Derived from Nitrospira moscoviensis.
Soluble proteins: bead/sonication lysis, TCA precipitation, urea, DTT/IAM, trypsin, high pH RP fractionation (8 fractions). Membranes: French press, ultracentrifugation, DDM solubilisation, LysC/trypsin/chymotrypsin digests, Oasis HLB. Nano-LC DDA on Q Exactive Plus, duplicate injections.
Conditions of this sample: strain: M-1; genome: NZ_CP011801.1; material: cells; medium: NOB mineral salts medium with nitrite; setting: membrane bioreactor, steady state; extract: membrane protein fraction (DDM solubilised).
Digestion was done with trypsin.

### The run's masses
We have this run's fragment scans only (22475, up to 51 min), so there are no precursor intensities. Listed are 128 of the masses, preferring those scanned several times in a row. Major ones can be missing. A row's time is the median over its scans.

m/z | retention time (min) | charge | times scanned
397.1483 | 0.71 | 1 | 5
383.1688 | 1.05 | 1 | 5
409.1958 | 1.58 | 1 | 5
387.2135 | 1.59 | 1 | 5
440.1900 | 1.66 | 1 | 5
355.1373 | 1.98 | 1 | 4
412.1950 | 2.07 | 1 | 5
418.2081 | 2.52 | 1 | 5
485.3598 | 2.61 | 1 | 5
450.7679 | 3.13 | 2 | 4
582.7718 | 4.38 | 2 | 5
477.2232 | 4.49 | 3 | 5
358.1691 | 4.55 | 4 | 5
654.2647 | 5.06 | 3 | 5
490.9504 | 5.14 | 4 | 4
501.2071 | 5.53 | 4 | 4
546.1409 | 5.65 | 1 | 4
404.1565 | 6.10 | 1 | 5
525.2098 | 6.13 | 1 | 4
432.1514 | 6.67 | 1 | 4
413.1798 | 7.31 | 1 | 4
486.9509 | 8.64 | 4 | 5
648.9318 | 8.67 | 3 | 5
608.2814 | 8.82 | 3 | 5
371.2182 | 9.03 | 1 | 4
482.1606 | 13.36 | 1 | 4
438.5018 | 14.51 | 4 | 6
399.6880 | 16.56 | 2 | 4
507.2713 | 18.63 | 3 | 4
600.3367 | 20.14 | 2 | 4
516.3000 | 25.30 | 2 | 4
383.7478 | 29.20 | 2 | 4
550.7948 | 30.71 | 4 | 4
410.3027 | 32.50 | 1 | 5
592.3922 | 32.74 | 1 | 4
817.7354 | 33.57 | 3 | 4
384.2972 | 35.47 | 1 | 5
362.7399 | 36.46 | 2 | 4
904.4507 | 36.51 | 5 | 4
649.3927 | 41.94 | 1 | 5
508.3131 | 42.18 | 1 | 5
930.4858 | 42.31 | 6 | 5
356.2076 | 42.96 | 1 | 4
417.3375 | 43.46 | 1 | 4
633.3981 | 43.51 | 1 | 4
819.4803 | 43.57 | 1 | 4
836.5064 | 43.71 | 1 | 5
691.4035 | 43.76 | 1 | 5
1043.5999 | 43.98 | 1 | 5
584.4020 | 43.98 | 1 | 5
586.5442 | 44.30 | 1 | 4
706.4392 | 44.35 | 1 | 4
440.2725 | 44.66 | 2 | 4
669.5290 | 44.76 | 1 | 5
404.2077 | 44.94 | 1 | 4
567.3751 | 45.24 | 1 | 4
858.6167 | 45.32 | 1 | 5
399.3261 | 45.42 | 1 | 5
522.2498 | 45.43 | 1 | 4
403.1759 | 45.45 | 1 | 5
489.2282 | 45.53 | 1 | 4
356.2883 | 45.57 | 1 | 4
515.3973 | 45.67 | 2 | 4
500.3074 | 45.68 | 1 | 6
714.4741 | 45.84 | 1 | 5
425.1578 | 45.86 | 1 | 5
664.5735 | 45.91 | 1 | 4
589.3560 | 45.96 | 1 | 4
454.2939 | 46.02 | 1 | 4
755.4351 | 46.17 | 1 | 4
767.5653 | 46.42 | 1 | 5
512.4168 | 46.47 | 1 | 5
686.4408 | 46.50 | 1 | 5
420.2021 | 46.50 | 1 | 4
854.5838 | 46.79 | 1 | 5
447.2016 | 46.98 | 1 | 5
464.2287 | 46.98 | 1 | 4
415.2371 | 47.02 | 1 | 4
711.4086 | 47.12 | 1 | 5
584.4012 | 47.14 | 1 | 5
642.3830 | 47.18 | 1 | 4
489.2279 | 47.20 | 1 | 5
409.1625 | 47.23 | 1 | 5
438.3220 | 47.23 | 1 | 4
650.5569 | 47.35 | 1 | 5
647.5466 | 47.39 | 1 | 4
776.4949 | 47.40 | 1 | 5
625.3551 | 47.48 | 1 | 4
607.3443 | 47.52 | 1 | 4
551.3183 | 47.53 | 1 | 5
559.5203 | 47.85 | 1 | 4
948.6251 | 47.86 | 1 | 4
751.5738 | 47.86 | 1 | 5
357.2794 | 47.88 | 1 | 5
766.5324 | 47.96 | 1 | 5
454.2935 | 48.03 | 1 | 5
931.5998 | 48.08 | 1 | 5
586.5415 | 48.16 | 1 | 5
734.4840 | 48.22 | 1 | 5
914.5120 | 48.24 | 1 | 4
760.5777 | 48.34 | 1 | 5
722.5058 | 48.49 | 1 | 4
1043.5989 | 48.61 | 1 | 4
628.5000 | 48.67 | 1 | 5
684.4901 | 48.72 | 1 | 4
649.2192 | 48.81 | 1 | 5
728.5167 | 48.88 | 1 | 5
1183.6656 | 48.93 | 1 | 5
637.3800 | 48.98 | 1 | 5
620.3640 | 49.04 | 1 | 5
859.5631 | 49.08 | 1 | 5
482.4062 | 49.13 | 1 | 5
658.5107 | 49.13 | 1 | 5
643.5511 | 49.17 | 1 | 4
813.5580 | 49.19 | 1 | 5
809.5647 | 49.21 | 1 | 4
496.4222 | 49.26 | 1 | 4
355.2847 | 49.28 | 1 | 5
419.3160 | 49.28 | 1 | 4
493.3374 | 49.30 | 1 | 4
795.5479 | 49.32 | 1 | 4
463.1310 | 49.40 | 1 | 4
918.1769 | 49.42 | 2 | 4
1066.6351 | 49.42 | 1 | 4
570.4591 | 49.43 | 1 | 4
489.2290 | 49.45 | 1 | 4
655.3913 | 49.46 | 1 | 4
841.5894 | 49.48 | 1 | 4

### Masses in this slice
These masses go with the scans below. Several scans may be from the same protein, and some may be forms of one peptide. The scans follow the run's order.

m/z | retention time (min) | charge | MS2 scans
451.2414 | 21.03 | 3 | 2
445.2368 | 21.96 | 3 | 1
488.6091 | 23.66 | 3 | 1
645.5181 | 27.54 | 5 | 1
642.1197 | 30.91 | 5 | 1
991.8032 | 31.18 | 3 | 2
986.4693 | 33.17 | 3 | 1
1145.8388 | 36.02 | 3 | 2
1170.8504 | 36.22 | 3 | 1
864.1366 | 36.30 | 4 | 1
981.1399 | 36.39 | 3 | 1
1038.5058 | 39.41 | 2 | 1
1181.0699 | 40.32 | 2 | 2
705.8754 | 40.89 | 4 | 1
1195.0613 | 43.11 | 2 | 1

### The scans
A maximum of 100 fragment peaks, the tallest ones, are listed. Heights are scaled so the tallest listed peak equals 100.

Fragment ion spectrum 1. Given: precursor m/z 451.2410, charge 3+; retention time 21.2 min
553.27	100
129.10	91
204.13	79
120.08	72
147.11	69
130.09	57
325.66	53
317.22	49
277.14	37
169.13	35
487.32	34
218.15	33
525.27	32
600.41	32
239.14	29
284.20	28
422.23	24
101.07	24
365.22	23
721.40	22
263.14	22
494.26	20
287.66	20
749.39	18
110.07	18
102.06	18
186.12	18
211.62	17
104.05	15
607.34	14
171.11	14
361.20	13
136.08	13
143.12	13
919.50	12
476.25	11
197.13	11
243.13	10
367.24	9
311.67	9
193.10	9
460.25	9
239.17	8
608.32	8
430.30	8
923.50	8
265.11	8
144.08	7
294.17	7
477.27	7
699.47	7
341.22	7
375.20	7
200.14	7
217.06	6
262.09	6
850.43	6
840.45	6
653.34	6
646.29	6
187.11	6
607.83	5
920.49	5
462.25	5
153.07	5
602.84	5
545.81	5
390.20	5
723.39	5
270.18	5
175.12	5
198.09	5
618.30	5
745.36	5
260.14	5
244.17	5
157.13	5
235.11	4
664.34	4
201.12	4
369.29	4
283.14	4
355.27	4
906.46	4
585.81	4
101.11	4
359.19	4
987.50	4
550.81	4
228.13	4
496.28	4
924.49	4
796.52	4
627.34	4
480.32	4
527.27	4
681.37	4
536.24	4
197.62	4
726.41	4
Fragment assignments:
147.11	y(1)+
218.15	y(2)+
365.22	y(3)+
494.26	y(4)+
607.34	y(5)+
496.28	y(8)++
545.81	y(9)++
602.84	y(10)++
262.09	b(2)+
646.29	b(5)+
745.36	b(6)+
987.50	b(8)+
129.10	y(1)-H2O+
130.09	y(1)-NH3+
200.14	y(2)-H2O+
201.12	y(2)-NH3+
476.25	y(4)-H2O+
198.09	b(2)-CH4SO+
681.37	b(6)-CH4SO+
840.45	b(7)-H2O+
923.50	b(8)-CH4SO+
618.30	a(5)+
390.20	int(LEF)
101.11	immonium K
102.06	immonium E
104.05	immonium M
120.08	immonium F
Candidates, best first: {"M[+15.9949]NVREVLEFAK": 0.99}
Protein: Glutamine synthetase (glnA, A0A0K2G9R8)
Looks chimeric with: HRAGMPVLGILGK, 3+, precursor 450.27. Ions: y(2)+ 204.13, b(2)+ 294.17, y(3)+ 317.22, b(4)+ 422.23, y(4)+ 430.30, y(5)+ 487.32, b(5)+ 553.27, y(6)+ 600.41, y(7)+ 699.47, b(7)+ 749.39, b(9)+ 919.50

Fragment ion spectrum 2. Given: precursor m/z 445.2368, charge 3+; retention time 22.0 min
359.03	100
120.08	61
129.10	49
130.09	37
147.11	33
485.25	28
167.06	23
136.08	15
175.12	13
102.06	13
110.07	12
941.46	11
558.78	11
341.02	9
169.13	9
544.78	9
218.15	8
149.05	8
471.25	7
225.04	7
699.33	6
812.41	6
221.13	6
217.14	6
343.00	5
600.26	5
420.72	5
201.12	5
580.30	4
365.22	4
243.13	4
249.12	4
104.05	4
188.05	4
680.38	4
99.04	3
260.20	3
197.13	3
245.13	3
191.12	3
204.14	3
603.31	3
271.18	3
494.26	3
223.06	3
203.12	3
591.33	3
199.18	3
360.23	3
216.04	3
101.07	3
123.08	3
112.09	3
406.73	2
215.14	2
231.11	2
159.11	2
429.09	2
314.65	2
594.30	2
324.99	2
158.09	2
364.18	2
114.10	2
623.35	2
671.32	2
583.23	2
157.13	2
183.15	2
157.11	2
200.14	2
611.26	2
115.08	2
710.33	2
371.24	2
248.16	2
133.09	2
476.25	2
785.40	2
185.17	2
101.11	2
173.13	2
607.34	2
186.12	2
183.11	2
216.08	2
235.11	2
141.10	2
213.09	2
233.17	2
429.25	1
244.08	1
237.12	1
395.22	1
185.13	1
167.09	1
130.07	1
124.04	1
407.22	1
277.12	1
Against scan 1, this peptide measures about 18.01 Da lighter. The peaks in common include scan 1's y(1)+, y(2)+, y(3)+, y(4)+ and y(5)+.
Fragment assignments:
147.11	y(1)+
218.15	y(2)+
365.22	y(3)+
183.11	y(3)++
494.26	y(4)+
607.34	y(5)+
314.65	b(5)++
364.18	b(6)++
420.72	b(7)++
485.25	b(8)++
558.78	b(9)++
594.30	b(10)++
129.10	y(1)-H2O+
130.09	y(1)-NH3+
200.14	y(2)-H2O+
201.12	y(2)-NH3+
476.25	y(4)-H2O+
244.08	b(2)-H2O+
710.33	b(6)-NH3+
101.11	immonium K
102.06	immonium E
104.05	immonium M
112.09	immonium R-NH3
120.08	immonium F
Candidates, best first: {"M[+15.9949]NVRE[-18.0106]VLEFAK": 0.75}
Protein: Glutamine synthetase (glnA, A0A0K2G9R8), if the peptide is right

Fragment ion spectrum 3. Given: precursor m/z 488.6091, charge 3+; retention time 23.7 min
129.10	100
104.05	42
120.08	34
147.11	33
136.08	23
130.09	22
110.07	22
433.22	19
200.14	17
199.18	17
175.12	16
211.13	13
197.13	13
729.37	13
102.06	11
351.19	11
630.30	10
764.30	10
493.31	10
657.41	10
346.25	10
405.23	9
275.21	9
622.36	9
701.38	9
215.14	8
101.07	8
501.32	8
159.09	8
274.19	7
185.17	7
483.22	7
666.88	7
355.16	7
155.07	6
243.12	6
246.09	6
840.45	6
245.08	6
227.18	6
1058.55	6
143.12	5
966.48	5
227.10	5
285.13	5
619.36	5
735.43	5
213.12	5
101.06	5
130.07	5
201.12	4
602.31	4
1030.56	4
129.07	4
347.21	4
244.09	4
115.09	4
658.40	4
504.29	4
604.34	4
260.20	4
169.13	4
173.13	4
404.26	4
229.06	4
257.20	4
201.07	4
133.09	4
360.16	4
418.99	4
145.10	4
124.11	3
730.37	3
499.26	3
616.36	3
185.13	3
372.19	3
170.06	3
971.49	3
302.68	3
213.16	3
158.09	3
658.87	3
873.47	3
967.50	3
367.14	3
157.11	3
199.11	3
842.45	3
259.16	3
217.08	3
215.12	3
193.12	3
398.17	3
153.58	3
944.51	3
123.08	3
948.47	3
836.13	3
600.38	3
Fragment assignments:
147.11	y(1)+
275.21	y(2)+
346.25	y(3)+
493.31	y(4)+
622.36	y(5)+
735.43	y(6)+
666.88	y(11)++
246.09	b(2)+
630.30	b(5)+
729.37	b(6)+
842.45	b(7)+
971.49	b(8)+
129.10	y(1)-H2O+
130.09	y(1)-NH3+
257.20	y(2)-H2O+
604.34	y(5)-H2O+
302.68	y(5)-H2O++
229.06	b(2)-NH3+
602.31	a(5)+
701.38	a(6)+
499.26	int(NVRE)
102.06	immonium E
104.05	immonium M
120.08	immonium F
Candidates, best first: {"MNVREVLEFAKK": 0.99}
Protein: Glutamine synthetase (glnA, A0A0K2G9R8)

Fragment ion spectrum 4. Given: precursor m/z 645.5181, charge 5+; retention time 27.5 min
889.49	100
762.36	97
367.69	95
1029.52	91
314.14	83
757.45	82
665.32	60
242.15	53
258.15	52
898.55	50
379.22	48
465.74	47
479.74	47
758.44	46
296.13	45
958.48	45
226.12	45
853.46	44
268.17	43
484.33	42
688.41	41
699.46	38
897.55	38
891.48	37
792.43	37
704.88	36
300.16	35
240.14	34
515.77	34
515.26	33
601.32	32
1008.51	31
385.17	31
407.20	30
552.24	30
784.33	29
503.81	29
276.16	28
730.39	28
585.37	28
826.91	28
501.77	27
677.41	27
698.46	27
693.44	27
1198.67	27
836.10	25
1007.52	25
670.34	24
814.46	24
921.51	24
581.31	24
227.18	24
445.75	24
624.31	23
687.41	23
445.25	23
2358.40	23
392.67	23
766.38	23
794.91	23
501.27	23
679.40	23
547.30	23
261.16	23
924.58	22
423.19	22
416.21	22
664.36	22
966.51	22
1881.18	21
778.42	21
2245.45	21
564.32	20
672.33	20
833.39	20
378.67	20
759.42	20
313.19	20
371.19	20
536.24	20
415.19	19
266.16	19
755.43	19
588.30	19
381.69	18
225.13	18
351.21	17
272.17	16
Fragment assignments:
276.16	y(2)+
423.19	y(3)+
552.24	y(4)+
665.32	y(5)+
266.16	b(2)+
762.36	b(6)+
381.69	b(6)++
958.48	b(8)+
479.74	b(8)++
1029.52	b(9)+
515.26	b(9)++
258.15	y(2)-H2O+
601.32	y(5)-CH4SO+
515.77	b(9)++ 13C
Candidates, best first: {"HKEGYFPVAPTDTQQDIRTEMILEM[+15.9949]EK via the M+1 peak": 0.80, "HKEGYFPVAPTDTQQDIRTEM[+15.9949]ILEMEK via the M+1 peak": 0.05}
The fragments leave the site open.
Protein: Glutamine synthetase (glnA, A0A0K2G9R8)

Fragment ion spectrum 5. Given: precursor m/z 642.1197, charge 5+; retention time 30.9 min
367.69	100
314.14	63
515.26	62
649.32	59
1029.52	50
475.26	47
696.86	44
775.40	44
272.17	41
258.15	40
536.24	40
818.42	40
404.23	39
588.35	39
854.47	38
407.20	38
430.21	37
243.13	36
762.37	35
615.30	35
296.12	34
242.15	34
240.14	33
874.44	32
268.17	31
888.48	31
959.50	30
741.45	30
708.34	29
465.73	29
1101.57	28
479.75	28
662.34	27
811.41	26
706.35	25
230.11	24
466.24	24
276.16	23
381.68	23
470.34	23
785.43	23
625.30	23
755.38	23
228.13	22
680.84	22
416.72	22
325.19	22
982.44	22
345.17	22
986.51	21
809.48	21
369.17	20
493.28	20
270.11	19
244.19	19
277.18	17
Fragment assignments:
276.16	y(2)+
407.20	y(3)+
536.24	y(4)+
649.32	y(5)+
696.86	y(11)++
818.42	y(13)++
615.30	b(5)+
762.37	b(6)+
381.68	b(6)++
430.21	b(7)++
479.75	b(8)++
1029.52	b(9)+
515.26	b(9)++
258.15	y(2)-H2O+
268.17	int(PVA)
296.12	int(PTD-H2O)
314.14	int(PTD)
Candidates, best first: {"HKEGYFPVAPTDTQQDIRTEMILEMEK": 0.90}
Protein: Glutamine synthetase (glnA, A0A0K2G9R8)

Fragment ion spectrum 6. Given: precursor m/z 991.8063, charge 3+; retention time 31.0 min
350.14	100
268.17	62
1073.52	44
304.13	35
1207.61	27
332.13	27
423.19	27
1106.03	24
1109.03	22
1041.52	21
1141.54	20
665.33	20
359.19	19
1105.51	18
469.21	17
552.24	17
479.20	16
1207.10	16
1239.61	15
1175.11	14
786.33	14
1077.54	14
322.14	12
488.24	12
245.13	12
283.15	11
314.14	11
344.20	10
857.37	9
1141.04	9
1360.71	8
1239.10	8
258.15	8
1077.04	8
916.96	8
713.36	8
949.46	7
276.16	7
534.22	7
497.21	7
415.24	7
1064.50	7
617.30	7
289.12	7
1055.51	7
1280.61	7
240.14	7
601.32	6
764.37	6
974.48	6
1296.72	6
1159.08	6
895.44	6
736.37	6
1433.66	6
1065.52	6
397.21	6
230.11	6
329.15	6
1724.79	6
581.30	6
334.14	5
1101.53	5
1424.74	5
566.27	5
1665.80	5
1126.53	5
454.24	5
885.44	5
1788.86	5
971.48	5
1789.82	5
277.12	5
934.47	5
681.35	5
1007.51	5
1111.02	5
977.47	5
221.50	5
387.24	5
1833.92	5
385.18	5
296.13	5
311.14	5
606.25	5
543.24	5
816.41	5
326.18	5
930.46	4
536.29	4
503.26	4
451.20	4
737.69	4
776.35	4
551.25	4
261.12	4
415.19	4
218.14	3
Fragment assignments:
276.16	y(2)+
423.19	y(3)+
552.24	y(4)+
665.33	y(5)+
1424.74	y(11)+
1105.51	y(18)++
1141.04	y(19)++
1239.10	y(21)++
350.14	b(3)+
497.21	b(4)+
764.37	b(7)+
258.15	y(2)-H2O+
359.19	y(3)-CH4SO+
488.24	y(4)-CH4SO+
534.22	y(4)-H2O+
601.32	y(5)-CH4SO+
1073.52	y(18)-CH4SO++
1207.10	y(21)-CH4SO++
332.13	b(3)-H2O+
479.20	b(4)-H2O+
322.14	a(3)+
469.21	a(4)+
736.37	a(7)+
268.17	int(PVA)
296.13	int(PTD-H2O)
314.14	int(PTD)
344.20	int(FPV)
385.18	int(APTD)
415.19	int(PTDT)
415.24	int(FPVA)
503.26	int(EM[+15.9949]IL)
543.24	int(PTDTQ)
581.30	int(PVAPTD)
1141.54	y(19)++ 13C
1207.61	y(21)-CH4SO++ 13C
Candidates, best first: {"EGYFPVAPTDTQQDIRTEM[+15.9949]ILEM[+15.9949]EK": 0.90}
Protein: Glutamine synthetase (glnA, A0A0K2G9R8)

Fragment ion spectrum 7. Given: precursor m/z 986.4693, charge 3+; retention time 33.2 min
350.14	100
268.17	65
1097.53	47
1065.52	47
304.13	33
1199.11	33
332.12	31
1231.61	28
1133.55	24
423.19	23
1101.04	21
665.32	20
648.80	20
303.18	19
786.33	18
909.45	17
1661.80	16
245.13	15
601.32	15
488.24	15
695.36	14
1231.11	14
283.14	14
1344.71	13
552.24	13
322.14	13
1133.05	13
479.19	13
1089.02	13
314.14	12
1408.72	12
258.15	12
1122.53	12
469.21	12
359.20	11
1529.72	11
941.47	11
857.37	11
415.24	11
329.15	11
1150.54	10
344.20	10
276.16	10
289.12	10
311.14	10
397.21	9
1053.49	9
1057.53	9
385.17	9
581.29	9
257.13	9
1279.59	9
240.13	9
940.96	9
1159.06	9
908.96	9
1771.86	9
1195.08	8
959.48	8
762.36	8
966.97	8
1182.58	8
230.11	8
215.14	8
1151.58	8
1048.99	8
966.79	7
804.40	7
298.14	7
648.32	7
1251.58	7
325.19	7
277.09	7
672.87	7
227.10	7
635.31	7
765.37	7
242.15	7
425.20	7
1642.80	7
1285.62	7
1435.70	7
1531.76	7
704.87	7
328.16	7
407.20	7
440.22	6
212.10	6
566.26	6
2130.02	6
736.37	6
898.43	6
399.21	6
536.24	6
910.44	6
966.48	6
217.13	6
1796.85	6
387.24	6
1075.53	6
Compared with scan 6, this peptide measures about 16.01 Da lighter. Shared peaks include scan 6's b(3)+, y(2)+, y(3)+, y(4)+ and y(5)+. Shifted by that mass, divided by the ion's charge: scan 6's y(11)+ to 1408.72, y(18)++ to 1097.53, y(19)++ to 1133.05, y(21)++ to 1231.11.
Fragment assignments:
276.16	y(2)+
423.19	y(3)+
552.24	y(4)+
665.32	y(5)+
909.45	y(7)+
648.32	y(10)++
1408.72	y(11)+
704.87	y(11)++
762.36	y(12)++
940.96	y(15)++
1048.99	y(17)++
1097.53	y(18)++
1133.05	y(19)++
1182.58	y(20)++
1231.11	y(21)++
350.14	b(3)+
258.15	y(2)-H2O+
359.20	y(3)-CH4SO+
488.24	y(4)-CH4SO+
601.32	y(5)-CH4SO+
908.96	y(15)-CH4SO++
1065.52	y(18)-CH4SO++
1089.02	y(18)-NH3++
1101.04	y(19)-CH4SO++
1199.11	y(21)-CH4SO++
332.12	b(3)-H2O+
479.19	b(4)-H2O+
1195.08	b(21)-NH3++
322.14	a(3)+
268.17	int(PVA)
314.14	int(PTD)
344.20	int(FPV)
385.17	int(APTD)
415.24	int(FPVA)
581.29	int(PVAPTD)
1133.55	y(19)++ 13C
1231.61	y(21)++ 13C
Candidates, best first: {"EGYFPVAPTDTQQDIRTEMILEM[+15.9949]EK": 0.99}
Protein: Glutamine synthetase (glnA, A0A0K2G9R8)

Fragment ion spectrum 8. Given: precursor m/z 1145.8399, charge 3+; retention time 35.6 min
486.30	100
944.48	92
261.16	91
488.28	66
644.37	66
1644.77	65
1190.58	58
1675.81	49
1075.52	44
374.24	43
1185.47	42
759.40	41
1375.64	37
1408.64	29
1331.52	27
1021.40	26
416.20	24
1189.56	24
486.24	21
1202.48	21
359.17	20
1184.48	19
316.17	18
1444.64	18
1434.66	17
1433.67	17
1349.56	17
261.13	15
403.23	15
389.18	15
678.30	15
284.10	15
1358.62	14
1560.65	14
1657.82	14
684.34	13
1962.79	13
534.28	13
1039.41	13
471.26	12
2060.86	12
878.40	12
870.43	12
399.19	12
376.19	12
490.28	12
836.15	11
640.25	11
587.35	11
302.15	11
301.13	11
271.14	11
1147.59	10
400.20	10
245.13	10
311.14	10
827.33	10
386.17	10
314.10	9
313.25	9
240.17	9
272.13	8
Fragment assignments: no ion series assigned
Candidates, best first: none found

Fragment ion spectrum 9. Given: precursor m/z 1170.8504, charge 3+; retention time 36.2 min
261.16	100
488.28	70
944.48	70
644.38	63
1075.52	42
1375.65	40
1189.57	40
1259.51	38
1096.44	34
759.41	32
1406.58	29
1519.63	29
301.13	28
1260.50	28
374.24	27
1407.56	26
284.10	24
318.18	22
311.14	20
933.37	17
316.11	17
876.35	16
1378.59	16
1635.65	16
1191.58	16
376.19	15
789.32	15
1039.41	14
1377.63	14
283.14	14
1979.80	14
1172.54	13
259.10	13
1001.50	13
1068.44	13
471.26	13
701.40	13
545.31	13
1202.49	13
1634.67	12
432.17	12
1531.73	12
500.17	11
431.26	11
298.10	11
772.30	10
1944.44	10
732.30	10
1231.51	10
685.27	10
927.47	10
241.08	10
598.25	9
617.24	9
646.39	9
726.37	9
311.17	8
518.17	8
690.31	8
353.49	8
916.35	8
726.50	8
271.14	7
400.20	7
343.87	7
Fragment assignments:
261.16	y(3)+
374.24	y(4)+
488.28	y(5)+
644.38	y(7)+
759.41	y(8)+
944.48	y(10)+
1075.52	y(11)+
1189.57	y(12)+
1375.65	y(13)+
1531.73	y(15)+
789.32	b(6)+
876.35	b(7)+
933.37	b(8)+
1096.44	b(9)+
1259.51	b(10)+
1406.58	b(11)+
1634.67	b(13)+
1979.80	b(16)+
1068.44	b(18)++
471.26	y(5)-NH3+
927.47	y(10)-NH3+
1172.54	y(12)-NH3+
772.30	b(6)-NH3+
916.35	b(8)-NH3+
1231.51	a(10)+
241.08	int(EE-H2O)
259.10	int(EE)
271.14	int(GVN)
283.14	int(YF-CO)
298.10	int(EEG-H2O)
301.13	int(WN)
311.14	int(YF)
316.11	int(EEG)
376.19	int(FID)
400.20	int(VWN)
Candidates, best first: {"YDQTSH[+57.0215]SGYYFIDSEEGVWNMGQDGVNLGGK": 0.45, "YD[+57.0215]QTSHSGYYFIDSEEGVWNMGQDGVNLGGK": 0.15}
The fragments leave the site open.
Protein: Glutamine synthetase (glnA, A0A0K2G9R8), if the peptide is right

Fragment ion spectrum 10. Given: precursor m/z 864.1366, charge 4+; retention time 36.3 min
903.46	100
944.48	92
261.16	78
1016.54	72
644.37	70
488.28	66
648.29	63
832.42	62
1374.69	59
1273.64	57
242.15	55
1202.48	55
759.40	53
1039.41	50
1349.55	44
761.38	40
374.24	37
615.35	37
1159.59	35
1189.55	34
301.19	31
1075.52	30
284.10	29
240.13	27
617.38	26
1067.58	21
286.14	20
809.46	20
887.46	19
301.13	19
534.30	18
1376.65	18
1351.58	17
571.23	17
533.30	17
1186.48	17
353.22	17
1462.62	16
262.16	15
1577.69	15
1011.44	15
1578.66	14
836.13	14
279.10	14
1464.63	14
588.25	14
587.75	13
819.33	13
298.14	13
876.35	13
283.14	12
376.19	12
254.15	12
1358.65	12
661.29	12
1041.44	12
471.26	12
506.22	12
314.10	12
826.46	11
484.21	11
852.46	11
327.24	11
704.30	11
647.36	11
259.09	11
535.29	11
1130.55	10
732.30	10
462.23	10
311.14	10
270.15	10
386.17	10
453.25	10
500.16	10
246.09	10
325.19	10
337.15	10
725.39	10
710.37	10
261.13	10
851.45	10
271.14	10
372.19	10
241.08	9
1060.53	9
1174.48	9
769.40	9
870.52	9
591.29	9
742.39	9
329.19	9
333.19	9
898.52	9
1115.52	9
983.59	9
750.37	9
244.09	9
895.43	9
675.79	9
Fragment assignments:
261.16	y(3)+
374.24	y(4)+
488.28	y(5)+
644.37	y(7)+
759.40	y(8)+
887.46	y(9)+
944.48	y(10)+
1075.52	y(11)+
279.10	b(2)+
732.30	b(6)+
819.33	b(7)+
876.35	b(8)+
1039.41	b(9)+
1202.48	b(10)+
1349.55	b(11)+
1462.62	b(12)+
471.26	y(5)-NH3+
704.30	a(6)+
1174.48	a(10)+
271.14	int(GVN)
286.14	int(EGV)
376.19	int(FID)
386.17	int(DGVN)
Candidates, best first: {"YDQTSHSGYYFIDSEEGVWNMGQDGVNLGGK": 0.99}
Protein: Glutamine synthetase (glnA, A0A0K2G9R8)

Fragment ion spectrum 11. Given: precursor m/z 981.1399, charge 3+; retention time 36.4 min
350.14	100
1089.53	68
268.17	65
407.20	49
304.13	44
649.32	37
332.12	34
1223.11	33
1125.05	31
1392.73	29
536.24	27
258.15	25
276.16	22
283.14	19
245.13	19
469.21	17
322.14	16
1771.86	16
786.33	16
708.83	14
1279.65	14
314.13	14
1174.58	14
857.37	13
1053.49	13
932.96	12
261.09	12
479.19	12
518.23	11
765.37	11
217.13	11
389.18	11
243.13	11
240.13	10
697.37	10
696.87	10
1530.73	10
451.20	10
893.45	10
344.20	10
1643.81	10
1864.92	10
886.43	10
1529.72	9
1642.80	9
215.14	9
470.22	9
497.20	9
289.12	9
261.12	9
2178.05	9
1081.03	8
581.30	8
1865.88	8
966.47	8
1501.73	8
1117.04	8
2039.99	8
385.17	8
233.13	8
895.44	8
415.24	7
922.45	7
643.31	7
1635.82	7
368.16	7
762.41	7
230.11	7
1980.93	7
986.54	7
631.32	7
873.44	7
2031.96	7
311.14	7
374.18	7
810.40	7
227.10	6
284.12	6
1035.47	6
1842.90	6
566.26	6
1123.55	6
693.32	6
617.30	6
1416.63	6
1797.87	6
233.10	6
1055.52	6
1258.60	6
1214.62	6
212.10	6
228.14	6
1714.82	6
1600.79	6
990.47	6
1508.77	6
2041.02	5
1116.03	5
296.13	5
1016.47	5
Against scan 7, the neutral mass is about 15.99 Da lighter. Recurring here: scan 7's b(3)+ and y(2)+. Shifted by that mass: scan 7's y(3)+ to 407.20, y(4)+ to 536.24, y(5)+ to 649.32, y(7)+ to 893.45, y(11)+ to 1392.73.
Fragment assignments:
276.16	y(2)+
407.20	y(3)+
536.24	y(4)+
649.32	y(5)+
762.41	y(6)+
893.45	y(7)+
1123.55	y(9)+
1279.65	y(10)+
1392.73	y(11)+
696.87	y(11)++
1635.82	y(13)+
1864.92	y(15)+
932.96	y(15)++
990.47	y(16)++
2178.05	y(18)+
1089.53	y(18)++
1125.05	y(19)++
1174.58	y(20)++
1223.11	y(21)++
350.14	b(3)+
497.20	b(4)+
693.32	b(6)+
258.15	y(2)-H2O+
389.18	y(3)-H2O+
518.23	y(4)-H2O+
631.32	y(5)-H2O+
873.44	y(14)-H2O++
1081.03	y(18)-NH3++
1116.03	y(19)-H2O++
332.12	b(3)-H2O+
479.19	b(4)-H2O+
1416.63	b(13)-H2O+
1016.47	b(18)-NH3++
322.14	a(3)+
469.21	a(4)+
212.10	int(TQ-H2O)
215.14	int(LE-CO)
217.13	int(FP-CO)
230.11	int(TQ)
233.10	int(EM-CO)
243.13	int(LE)
245.13	int(FP)
261.09	int(EM)
268.17	int(PVA)
283.14	int(YF-CO)
296.13	int(PTD-H2O)
311.14	int(YF)
314.13	int(PTD)
344.20	int(FPV)
368.16	int(GYF)
374.18	int(EMI)
385.17	int(APTD)
415.24	int(FPVA)
581.30	int(PVAPTD)
697.37	y(11)++ 13C
Candidates, best first: {"EGYFPVAPTDTQQDIRTEMILEMEK": 0.99}
Protein: Glutamine synthetase (glnA, A0A0K2G9R8)

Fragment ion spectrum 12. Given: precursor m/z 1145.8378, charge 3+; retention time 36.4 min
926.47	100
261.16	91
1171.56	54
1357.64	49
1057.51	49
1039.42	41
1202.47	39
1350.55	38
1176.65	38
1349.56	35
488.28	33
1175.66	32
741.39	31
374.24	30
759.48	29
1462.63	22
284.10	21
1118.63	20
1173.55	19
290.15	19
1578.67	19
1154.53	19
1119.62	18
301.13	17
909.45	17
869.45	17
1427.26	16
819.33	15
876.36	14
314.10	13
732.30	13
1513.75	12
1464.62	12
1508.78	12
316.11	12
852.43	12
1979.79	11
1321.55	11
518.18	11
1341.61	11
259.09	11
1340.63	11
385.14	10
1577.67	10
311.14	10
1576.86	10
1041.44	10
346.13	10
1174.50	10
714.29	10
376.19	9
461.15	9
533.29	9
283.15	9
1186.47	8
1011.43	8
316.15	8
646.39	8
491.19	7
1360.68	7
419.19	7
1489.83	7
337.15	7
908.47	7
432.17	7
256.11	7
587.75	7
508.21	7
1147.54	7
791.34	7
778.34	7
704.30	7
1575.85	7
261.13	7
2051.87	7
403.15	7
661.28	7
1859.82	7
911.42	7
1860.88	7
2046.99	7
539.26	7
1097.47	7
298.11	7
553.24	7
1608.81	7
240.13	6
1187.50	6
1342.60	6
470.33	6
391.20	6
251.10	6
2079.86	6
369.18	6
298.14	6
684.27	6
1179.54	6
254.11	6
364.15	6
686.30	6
Relative to scan 10, the neutral mass is about 18.03 Da lighter. Recurring here: that scan's b(8)+, b(9)+, b(10)+, b(11)+, b(12)+, y(3)+, y(4)+ and y(5)+. Moved by the same mass: scan 10's y(8)+ to 741.39, y(9)+ to 869.45, y(10)+ to 926.47, y(11)+ to 1057.51.
Fragment assignments:
261.16	y(3)+
374.24	y(4)+
488.28	y(5)+
741.39	y(8)+
869.45	y(9)+
926.47	y(10)+
1057.51	y(11)+
1171.56	y(12)+
1357.64	y(13)+
508.21	b(4)+
732.30	b(6)+
819.33	b(7)+
876.36	b(8)+
1039.42	b(9)+
1202.47	b(10)+
1349.56	b(11)+
1462.63	b(12)+
1577.67	b(13)+
1979.79	b(17)+
852.43	y(9)-NH3+
908.47	y(10)-H2O+
909.45	y(10)-NH3+
1154.53	y(12)-NH3+
714.29	b(6)-H2O+
251.10	a(2)+
704.30	a(6)+
791.34	a(7)+
1011.43	a(9)+
1321.55	a(11)+
254.11	int(D[-18.0106]GV)
259.09	int(EE)
283.15	int(YF-CO)
298.11	int(EEG-H2O)
298.14	int(IDS-H2O)
301.13	int(WN)
311.14	int(YF)
316.11	int(EEG)
316.15	int(IDS)
346.13	int(SEE)
376.19	int(FID)
403.15	int(SEEG)
432.17	int(WNM)
461.15	int(DSEE)
539.26	int(YFID)
1350.55	b(11)+ 13C
1578.67	b(13)+ 13C
Candidates, best first: {"YDQTSHSGYYFIDSEEGVWNMGQD[-18.0106]GVNLGGK": 0.85}
Protein: Glutamine synthetase (glnA, A0A0K2G9R8)

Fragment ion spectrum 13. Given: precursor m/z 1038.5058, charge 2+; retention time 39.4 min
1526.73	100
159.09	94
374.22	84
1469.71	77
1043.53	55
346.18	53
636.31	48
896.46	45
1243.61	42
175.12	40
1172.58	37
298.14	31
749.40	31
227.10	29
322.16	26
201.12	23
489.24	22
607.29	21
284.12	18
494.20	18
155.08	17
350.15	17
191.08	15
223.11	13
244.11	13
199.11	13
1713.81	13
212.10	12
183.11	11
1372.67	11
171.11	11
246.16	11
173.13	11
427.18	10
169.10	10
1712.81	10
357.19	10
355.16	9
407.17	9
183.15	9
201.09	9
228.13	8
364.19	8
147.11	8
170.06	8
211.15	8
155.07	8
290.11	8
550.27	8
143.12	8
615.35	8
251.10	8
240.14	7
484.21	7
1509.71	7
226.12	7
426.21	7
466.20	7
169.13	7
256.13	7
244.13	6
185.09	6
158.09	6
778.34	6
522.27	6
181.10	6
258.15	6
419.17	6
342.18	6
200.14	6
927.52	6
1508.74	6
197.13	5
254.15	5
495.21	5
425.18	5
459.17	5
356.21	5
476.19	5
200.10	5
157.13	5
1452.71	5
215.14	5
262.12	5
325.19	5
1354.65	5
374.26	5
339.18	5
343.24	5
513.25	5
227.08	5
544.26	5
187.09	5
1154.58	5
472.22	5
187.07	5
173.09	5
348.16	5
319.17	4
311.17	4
Fragment assignments:
175.12	y(1)+
246.16	y(2)+
374.22	y(3)+
489.24	y(4)+
636.31	y(5)+
749.40	y(6)+
896.46	y(7)+
1043.53	y(8)+
522.27	y(8)++
1172.58	y(9)+
1243.61	y(10)+
1372.67	y(11)+
1469.71	y(12)+
1526.73	y(13)+
1712.81	y(14)+
201.12	b(2)+
364.19	b(3)+
550.27	b(4)+
607.29	b(5)+
158.09	y(1)-NH3+
356.21	y(3)-H2O+
357.19	y(3)-NH3+
472.22	y(4)-NH3+
1154.58	y(9)-H2O+
1354.65	y(11)-H2O+
1509.71	y(13)-NH3+
183.11	b(2)-H2O+
346.18	b(3)-H2O+
173.13	a(2)+
155.08	int(GP)
173.09	int(EA-CO)
199.11	int(PE-CO)
200.10	int(QA)
201.09	int(EA)
223.11	int(SY-CO)
227.10	int(PE)
251.10	int(SY)
284.12	int(GPE)
298.14	int(PEA)
322.16	int(YW-CO)
348.16	int(AEF)
350.15	int(YW)
355.16	int(GPEA)
407.17	int(YWG)
494.20	int(SYWG)
159.09	immonium W
1713.81	y(14)+ 13C
Candidates, best first: {"ISYWGPEAEFFIFDQAR": 0.99}
Protein: Glutamine synthetase (glnA, A0A0K2G9R8)

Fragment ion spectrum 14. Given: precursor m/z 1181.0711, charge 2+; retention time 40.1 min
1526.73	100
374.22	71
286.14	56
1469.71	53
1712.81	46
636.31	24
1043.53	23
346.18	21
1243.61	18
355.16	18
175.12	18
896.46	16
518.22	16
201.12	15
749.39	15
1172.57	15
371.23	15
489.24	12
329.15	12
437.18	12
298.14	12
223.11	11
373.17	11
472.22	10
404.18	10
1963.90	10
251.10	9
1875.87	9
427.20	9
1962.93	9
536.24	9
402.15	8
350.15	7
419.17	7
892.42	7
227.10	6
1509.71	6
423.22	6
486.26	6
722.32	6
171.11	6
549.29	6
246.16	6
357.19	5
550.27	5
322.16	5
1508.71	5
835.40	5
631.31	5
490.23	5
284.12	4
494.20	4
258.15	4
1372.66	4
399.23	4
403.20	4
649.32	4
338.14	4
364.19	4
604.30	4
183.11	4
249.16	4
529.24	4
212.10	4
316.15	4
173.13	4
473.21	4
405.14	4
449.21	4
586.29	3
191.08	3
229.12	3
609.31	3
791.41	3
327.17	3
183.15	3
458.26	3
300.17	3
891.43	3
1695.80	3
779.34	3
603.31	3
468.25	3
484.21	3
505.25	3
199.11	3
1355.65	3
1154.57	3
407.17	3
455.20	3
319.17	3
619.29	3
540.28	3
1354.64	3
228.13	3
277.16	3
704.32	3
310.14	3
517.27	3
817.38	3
Compared with scan 13, this peptide measures about 285.13 Da heavier. Shared peaks include scan 13's y(7)+, y(8)+, y(9)+, y(10)+, y(11)+, y(12)+, y(13)+ and y(14)+. Moved by the same mass: scan 13's b(2)+ to 486.26 (b(5)+ here), b(3)+ to 649.32 (b(6)+ here), b(4)+ to 835.40 (b(7)+ here), b(5)+ to 892.42 (b(8)+ here).
Fragment assignments:
175.12	y(1)+
246.16	y(2)+
374.22	y(3)+
489.24	y(4)+
636.31	y(5)+
749.39	y(6)+
896.46	y(7)+
1043.53	y(8)+
1172.57	y(9)+
1243.61	y(10)+
1372.66	y(11)+
1469.71	y(12)+
1526.73	y(13)+
1712.81	y(14)+
1875.87	y(15)+
171.11	b(2)+
286.14	b(3)+
399.23	b(4)+
486.26	b(5)+
649.32	b(6)+
835.40	b(7)+
892.42	b(8)+
357.19	y(3)-NH3+
472.22	y(4)-NH3+
619.29	y(5)-NH3+
1154.57	y(9)-H2O+
1354.64	y(11)-H2O+
1508.71	y(13)-H2O+
1509.71	y(13)-NH3+
1695.80	y(14)-NH3+
468.25	b(5)-H2O+
631.31	b(6)-H2O+
258.15	a(3)+
371.23	a(4)+
458.26	a(5)+
173.13	int(IS-CO)
183.11	int(IS-H2O)
199.11	int(PE-CO)
201.12	int(IS)
223.11	int(SY-CO)
227.10	int(PE)
229.12	int(DI)
251.10	int(SY)
284.12	int(GPE)
298.14	int(PEA)
316.15	int(DIS)
322.16	int(YW-CO)
346.18	int(ISY-H2O)
350.15	int(YW)
355.16	int(GPEA)
364.19	int(ISY)
373.17	int(GDIS)
407.17	int(YWG)
419.17	int(SYW-H2O)
437.18	int(SYW)
550.27	int(ISYW)
1355.65	y(11)-H2O+ 13C
Candidates, best first: {"LGDISYWGPEAEFFIFDQAR": 0.99}
Protein: Glutamine synthetase (glnA, A0A0K2G9R8)

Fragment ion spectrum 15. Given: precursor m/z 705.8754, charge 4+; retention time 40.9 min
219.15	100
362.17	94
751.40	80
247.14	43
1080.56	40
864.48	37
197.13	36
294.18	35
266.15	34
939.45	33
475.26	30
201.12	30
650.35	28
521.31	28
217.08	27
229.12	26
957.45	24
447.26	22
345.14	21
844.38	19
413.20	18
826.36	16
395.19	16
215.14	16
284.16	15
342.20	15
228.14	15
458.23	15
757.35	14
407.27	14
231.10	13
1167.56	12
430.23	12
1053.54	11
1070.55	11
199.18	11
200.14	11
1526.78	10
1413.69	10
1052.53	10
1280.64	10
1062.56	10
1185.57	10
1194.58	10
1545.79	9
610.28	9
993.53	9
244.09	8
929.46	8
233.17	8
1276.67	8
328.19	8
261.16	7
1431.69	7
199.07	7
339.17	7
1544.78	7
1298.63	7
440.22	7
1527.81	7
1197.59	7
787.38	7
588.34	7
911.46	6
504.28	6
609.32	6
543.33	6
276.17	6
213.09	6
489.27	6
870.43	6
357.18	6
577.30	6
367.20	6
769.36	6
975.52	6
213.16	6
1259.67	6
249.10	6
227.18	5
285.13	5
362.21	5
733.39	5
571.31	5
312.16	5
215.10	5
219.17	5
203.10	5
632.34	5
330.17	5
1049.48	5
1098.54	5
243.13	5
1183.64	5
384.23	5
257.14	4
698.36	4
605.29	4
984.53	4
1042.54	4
Fragment assignments:
294.18	y(2)+
407.27	y(3)+
521.31	y(4)+
261.16	y(4)++
650.35	y(5)+
751.40	y(6)+
864.48	y(7)+
993.53	y(8)+
1080.56	y(9)+
1276.67	y(11)+
247.14	b(2)+
362.17	b(3)+
475.26	b(4)+
588.34	b(5)+
1197.59	b(10)+
1431.69	b(12)+
1544.78	b(13)+
276.17	y(2)-H2O+
504.28	y(4)-NH3+
632.34	y(5)-H2O+
733.39	y(6)-H2O+
367.20	y(6)-H2O++
975.52	y(8)-H2O+
1062.56	y(9)-H2O+
1042.54	b(9)-H2O+
1413.69	b(12)-H2O+
1526.78	b(13)-H2O+
219.15	a(2)+
447.26	a(4)+
197.13	int(PV)
199.07	int(SE-H2O)
199.18	int(LI-CO)
200.14	int(NL-CO)
201.12	int(SI)
203.10	int(TE-CO)
213.09	int(TE-H2O)
215.10	int(VD)
215.14	int(LT)
217.08	int(SE)
227.18	int(LI)
228.14	int(NL)
229.12	int(DL)
231.10	int(TE)
243.13	int(EL)
244.09	int(EN)
266.15	int(PVS-H2O)
284.16	int(PVS)
285.13	int(HF)
312.16	int(SEL-H2O)
328.19	int(VDL)
330.17	int(SEL)
339.17	int(ENL-H2O)
342.20	int(DLI)
345.14	int(TEN)
357.18	int(ENL)
413.20	int(PVSE)
458.23	int(LTEN)
1545.79	b(13)+ 13C
Candidates, best first: {"FVDLIGTWQHFSIPVSELTENLFK": 0.99}
Protein: Glutamine synthetase (glnA, A0A0K2G9R8)

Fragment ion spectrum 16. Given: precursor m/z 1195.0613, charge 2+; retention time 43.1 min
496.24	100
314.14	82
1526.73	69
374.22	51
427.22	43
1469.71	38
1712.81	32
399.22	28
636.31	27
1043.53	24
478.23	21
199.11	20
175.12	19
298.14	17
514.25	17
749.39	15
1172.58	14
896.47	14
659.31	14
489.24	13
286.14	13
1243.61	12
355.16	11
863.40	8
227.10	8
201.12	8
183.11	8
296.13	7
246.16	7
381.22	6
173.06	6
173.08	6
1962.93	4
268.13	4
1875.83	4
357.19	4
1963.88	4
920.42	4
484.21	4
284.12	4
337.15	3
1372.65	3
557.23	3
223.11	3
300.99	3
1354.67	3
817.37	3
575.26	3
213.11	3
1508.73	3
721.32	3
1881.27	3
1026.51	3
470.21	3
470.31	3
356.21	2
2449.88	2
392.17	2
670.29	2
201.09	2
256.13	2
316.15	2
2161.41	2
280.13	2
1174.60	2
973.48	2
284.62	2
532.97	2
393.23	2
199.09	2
Compared with scan 14, the neutral mass is about 27.98 Da heavier. The peaks in common include that scan's y(7)+, y(8)+, y(9)+, y(10)+, y(11)+, y(12)+, y(13)+ and y(14)+. Moved by the same mass: that scan's b(7)+ to 863.40, b(8)+ to 920.42.
Fragment assignments:
175.12	y(1)+
246.16	y(2)+
374.22	y(3)+
489.24	y(4)+
636.31	y(5)+
749.39	y(6)+
896.47	y(7)+
1043.53	y(8)+
1172.58	y(9)+
1243.61	y(10)+
1372.65	y(11)+
1469.71	y(12)+
1526.73	y(13)+
1712.81	y(14)+
199.11	b(2)+
314.14	b(3)+
427.22	b(4)+
514.25	b(5)+
863.40	b(7)+
920.42	b(8)+
356.21	y(3)-H2O+
357.19	y(3)-NH3+
1026.51	y(8)-NH3+
1508.73	y(13)-H2O+
296.13	b(3)-H2O+
496.24	b(5)-H2O+
659.31	b(6)-H2O+
286.14	a(3)+
399.22	a(4)+
173.06	int(GD)
183.11	int(IS-H2O)
201.09	int(EA)
201.12	int(IS)
227.10	int(PE)
280.13	int(PEA-H2O)
284.12	int(GPE)
298.14	int(PEA)
316.15	int(DIS)
355.16	int(GPEA)
721.32	int(PEAEFF)
Candidates, best first: {"[+27.9949]-LGDISYWGPEAEFFIFDQAR": 0.90}
Protein: Glutamine synthetase (glnA, A0A0K2G9R8)

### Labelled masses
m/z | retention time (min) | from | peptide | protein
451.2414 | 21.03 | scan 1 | M[+15.9949]NVREVLEFAK | glnA
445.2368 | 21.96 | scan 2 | M[+15.9949]NVRE[-18.0106]VLEFAK (uncertain) | glnA, if the peptide is right
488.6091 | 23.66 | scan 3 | MNVREVLEFAKK | glnA
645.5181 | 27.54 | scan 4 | HKEGYFPVAPTDTQQDIRTEMILEM[+15.9949]EK via the M+1 peak (site uncertain) | glnA
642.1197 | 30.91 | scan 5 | HKEGYFPVAPTDTQQDIRTEMILEMEK | glnA
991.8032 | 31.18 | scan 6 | EGYFPVAPTDTQQDIRTEM[+15.9949]ILEM[+15.9949]EK | glnA
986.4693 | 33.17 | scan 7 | EGYFPVAPTDTQQDIRTEMILEM[+15.9949]EK | glnA
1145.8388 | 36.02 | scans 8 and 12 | YDQTSHSGYYFIDSEEGVWNMGQD[-18.0106]GVNLGGK | glnA
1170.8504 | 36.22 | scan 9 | YDQTSH[+57.0215]SGYYFIDSEEGVWNMGQDGVNLGGK (only a guess) | glnA, if the peptide is right
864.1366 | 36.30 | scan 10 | YDQTSHSGYYFIDSEEGVWNMGQDGVNLGGK | glnA
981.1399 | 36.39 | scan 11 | EGYFPVAPTDTQQDIRTEMILEMEK | glnA
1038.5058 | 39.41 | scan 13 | ISYWGPEAEFFIFDQAR | glnA
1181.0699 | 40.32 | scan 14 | LGDISYWGPEAEFFIFDQAR | glnA
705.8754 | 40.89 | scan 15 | FVDLIGTWQHFSIPVSELTENLFK | glnA
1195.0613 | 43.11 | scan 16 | [+27.9949]-LGDISYWGPEAEFFIFDQAR | glnA

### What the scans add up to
- Scans 1, 3, 4, 5, 6, 7, 10, 11, 12, 13, 14, 15 and 16: 8 peptides of Glutamine synthetase (glnA, A0A0K2G9R8). These scans cover residues 1-12, 22-45, 121-171 and 174-200 of its 469 residues. Scans 2 and 9 may belong here too.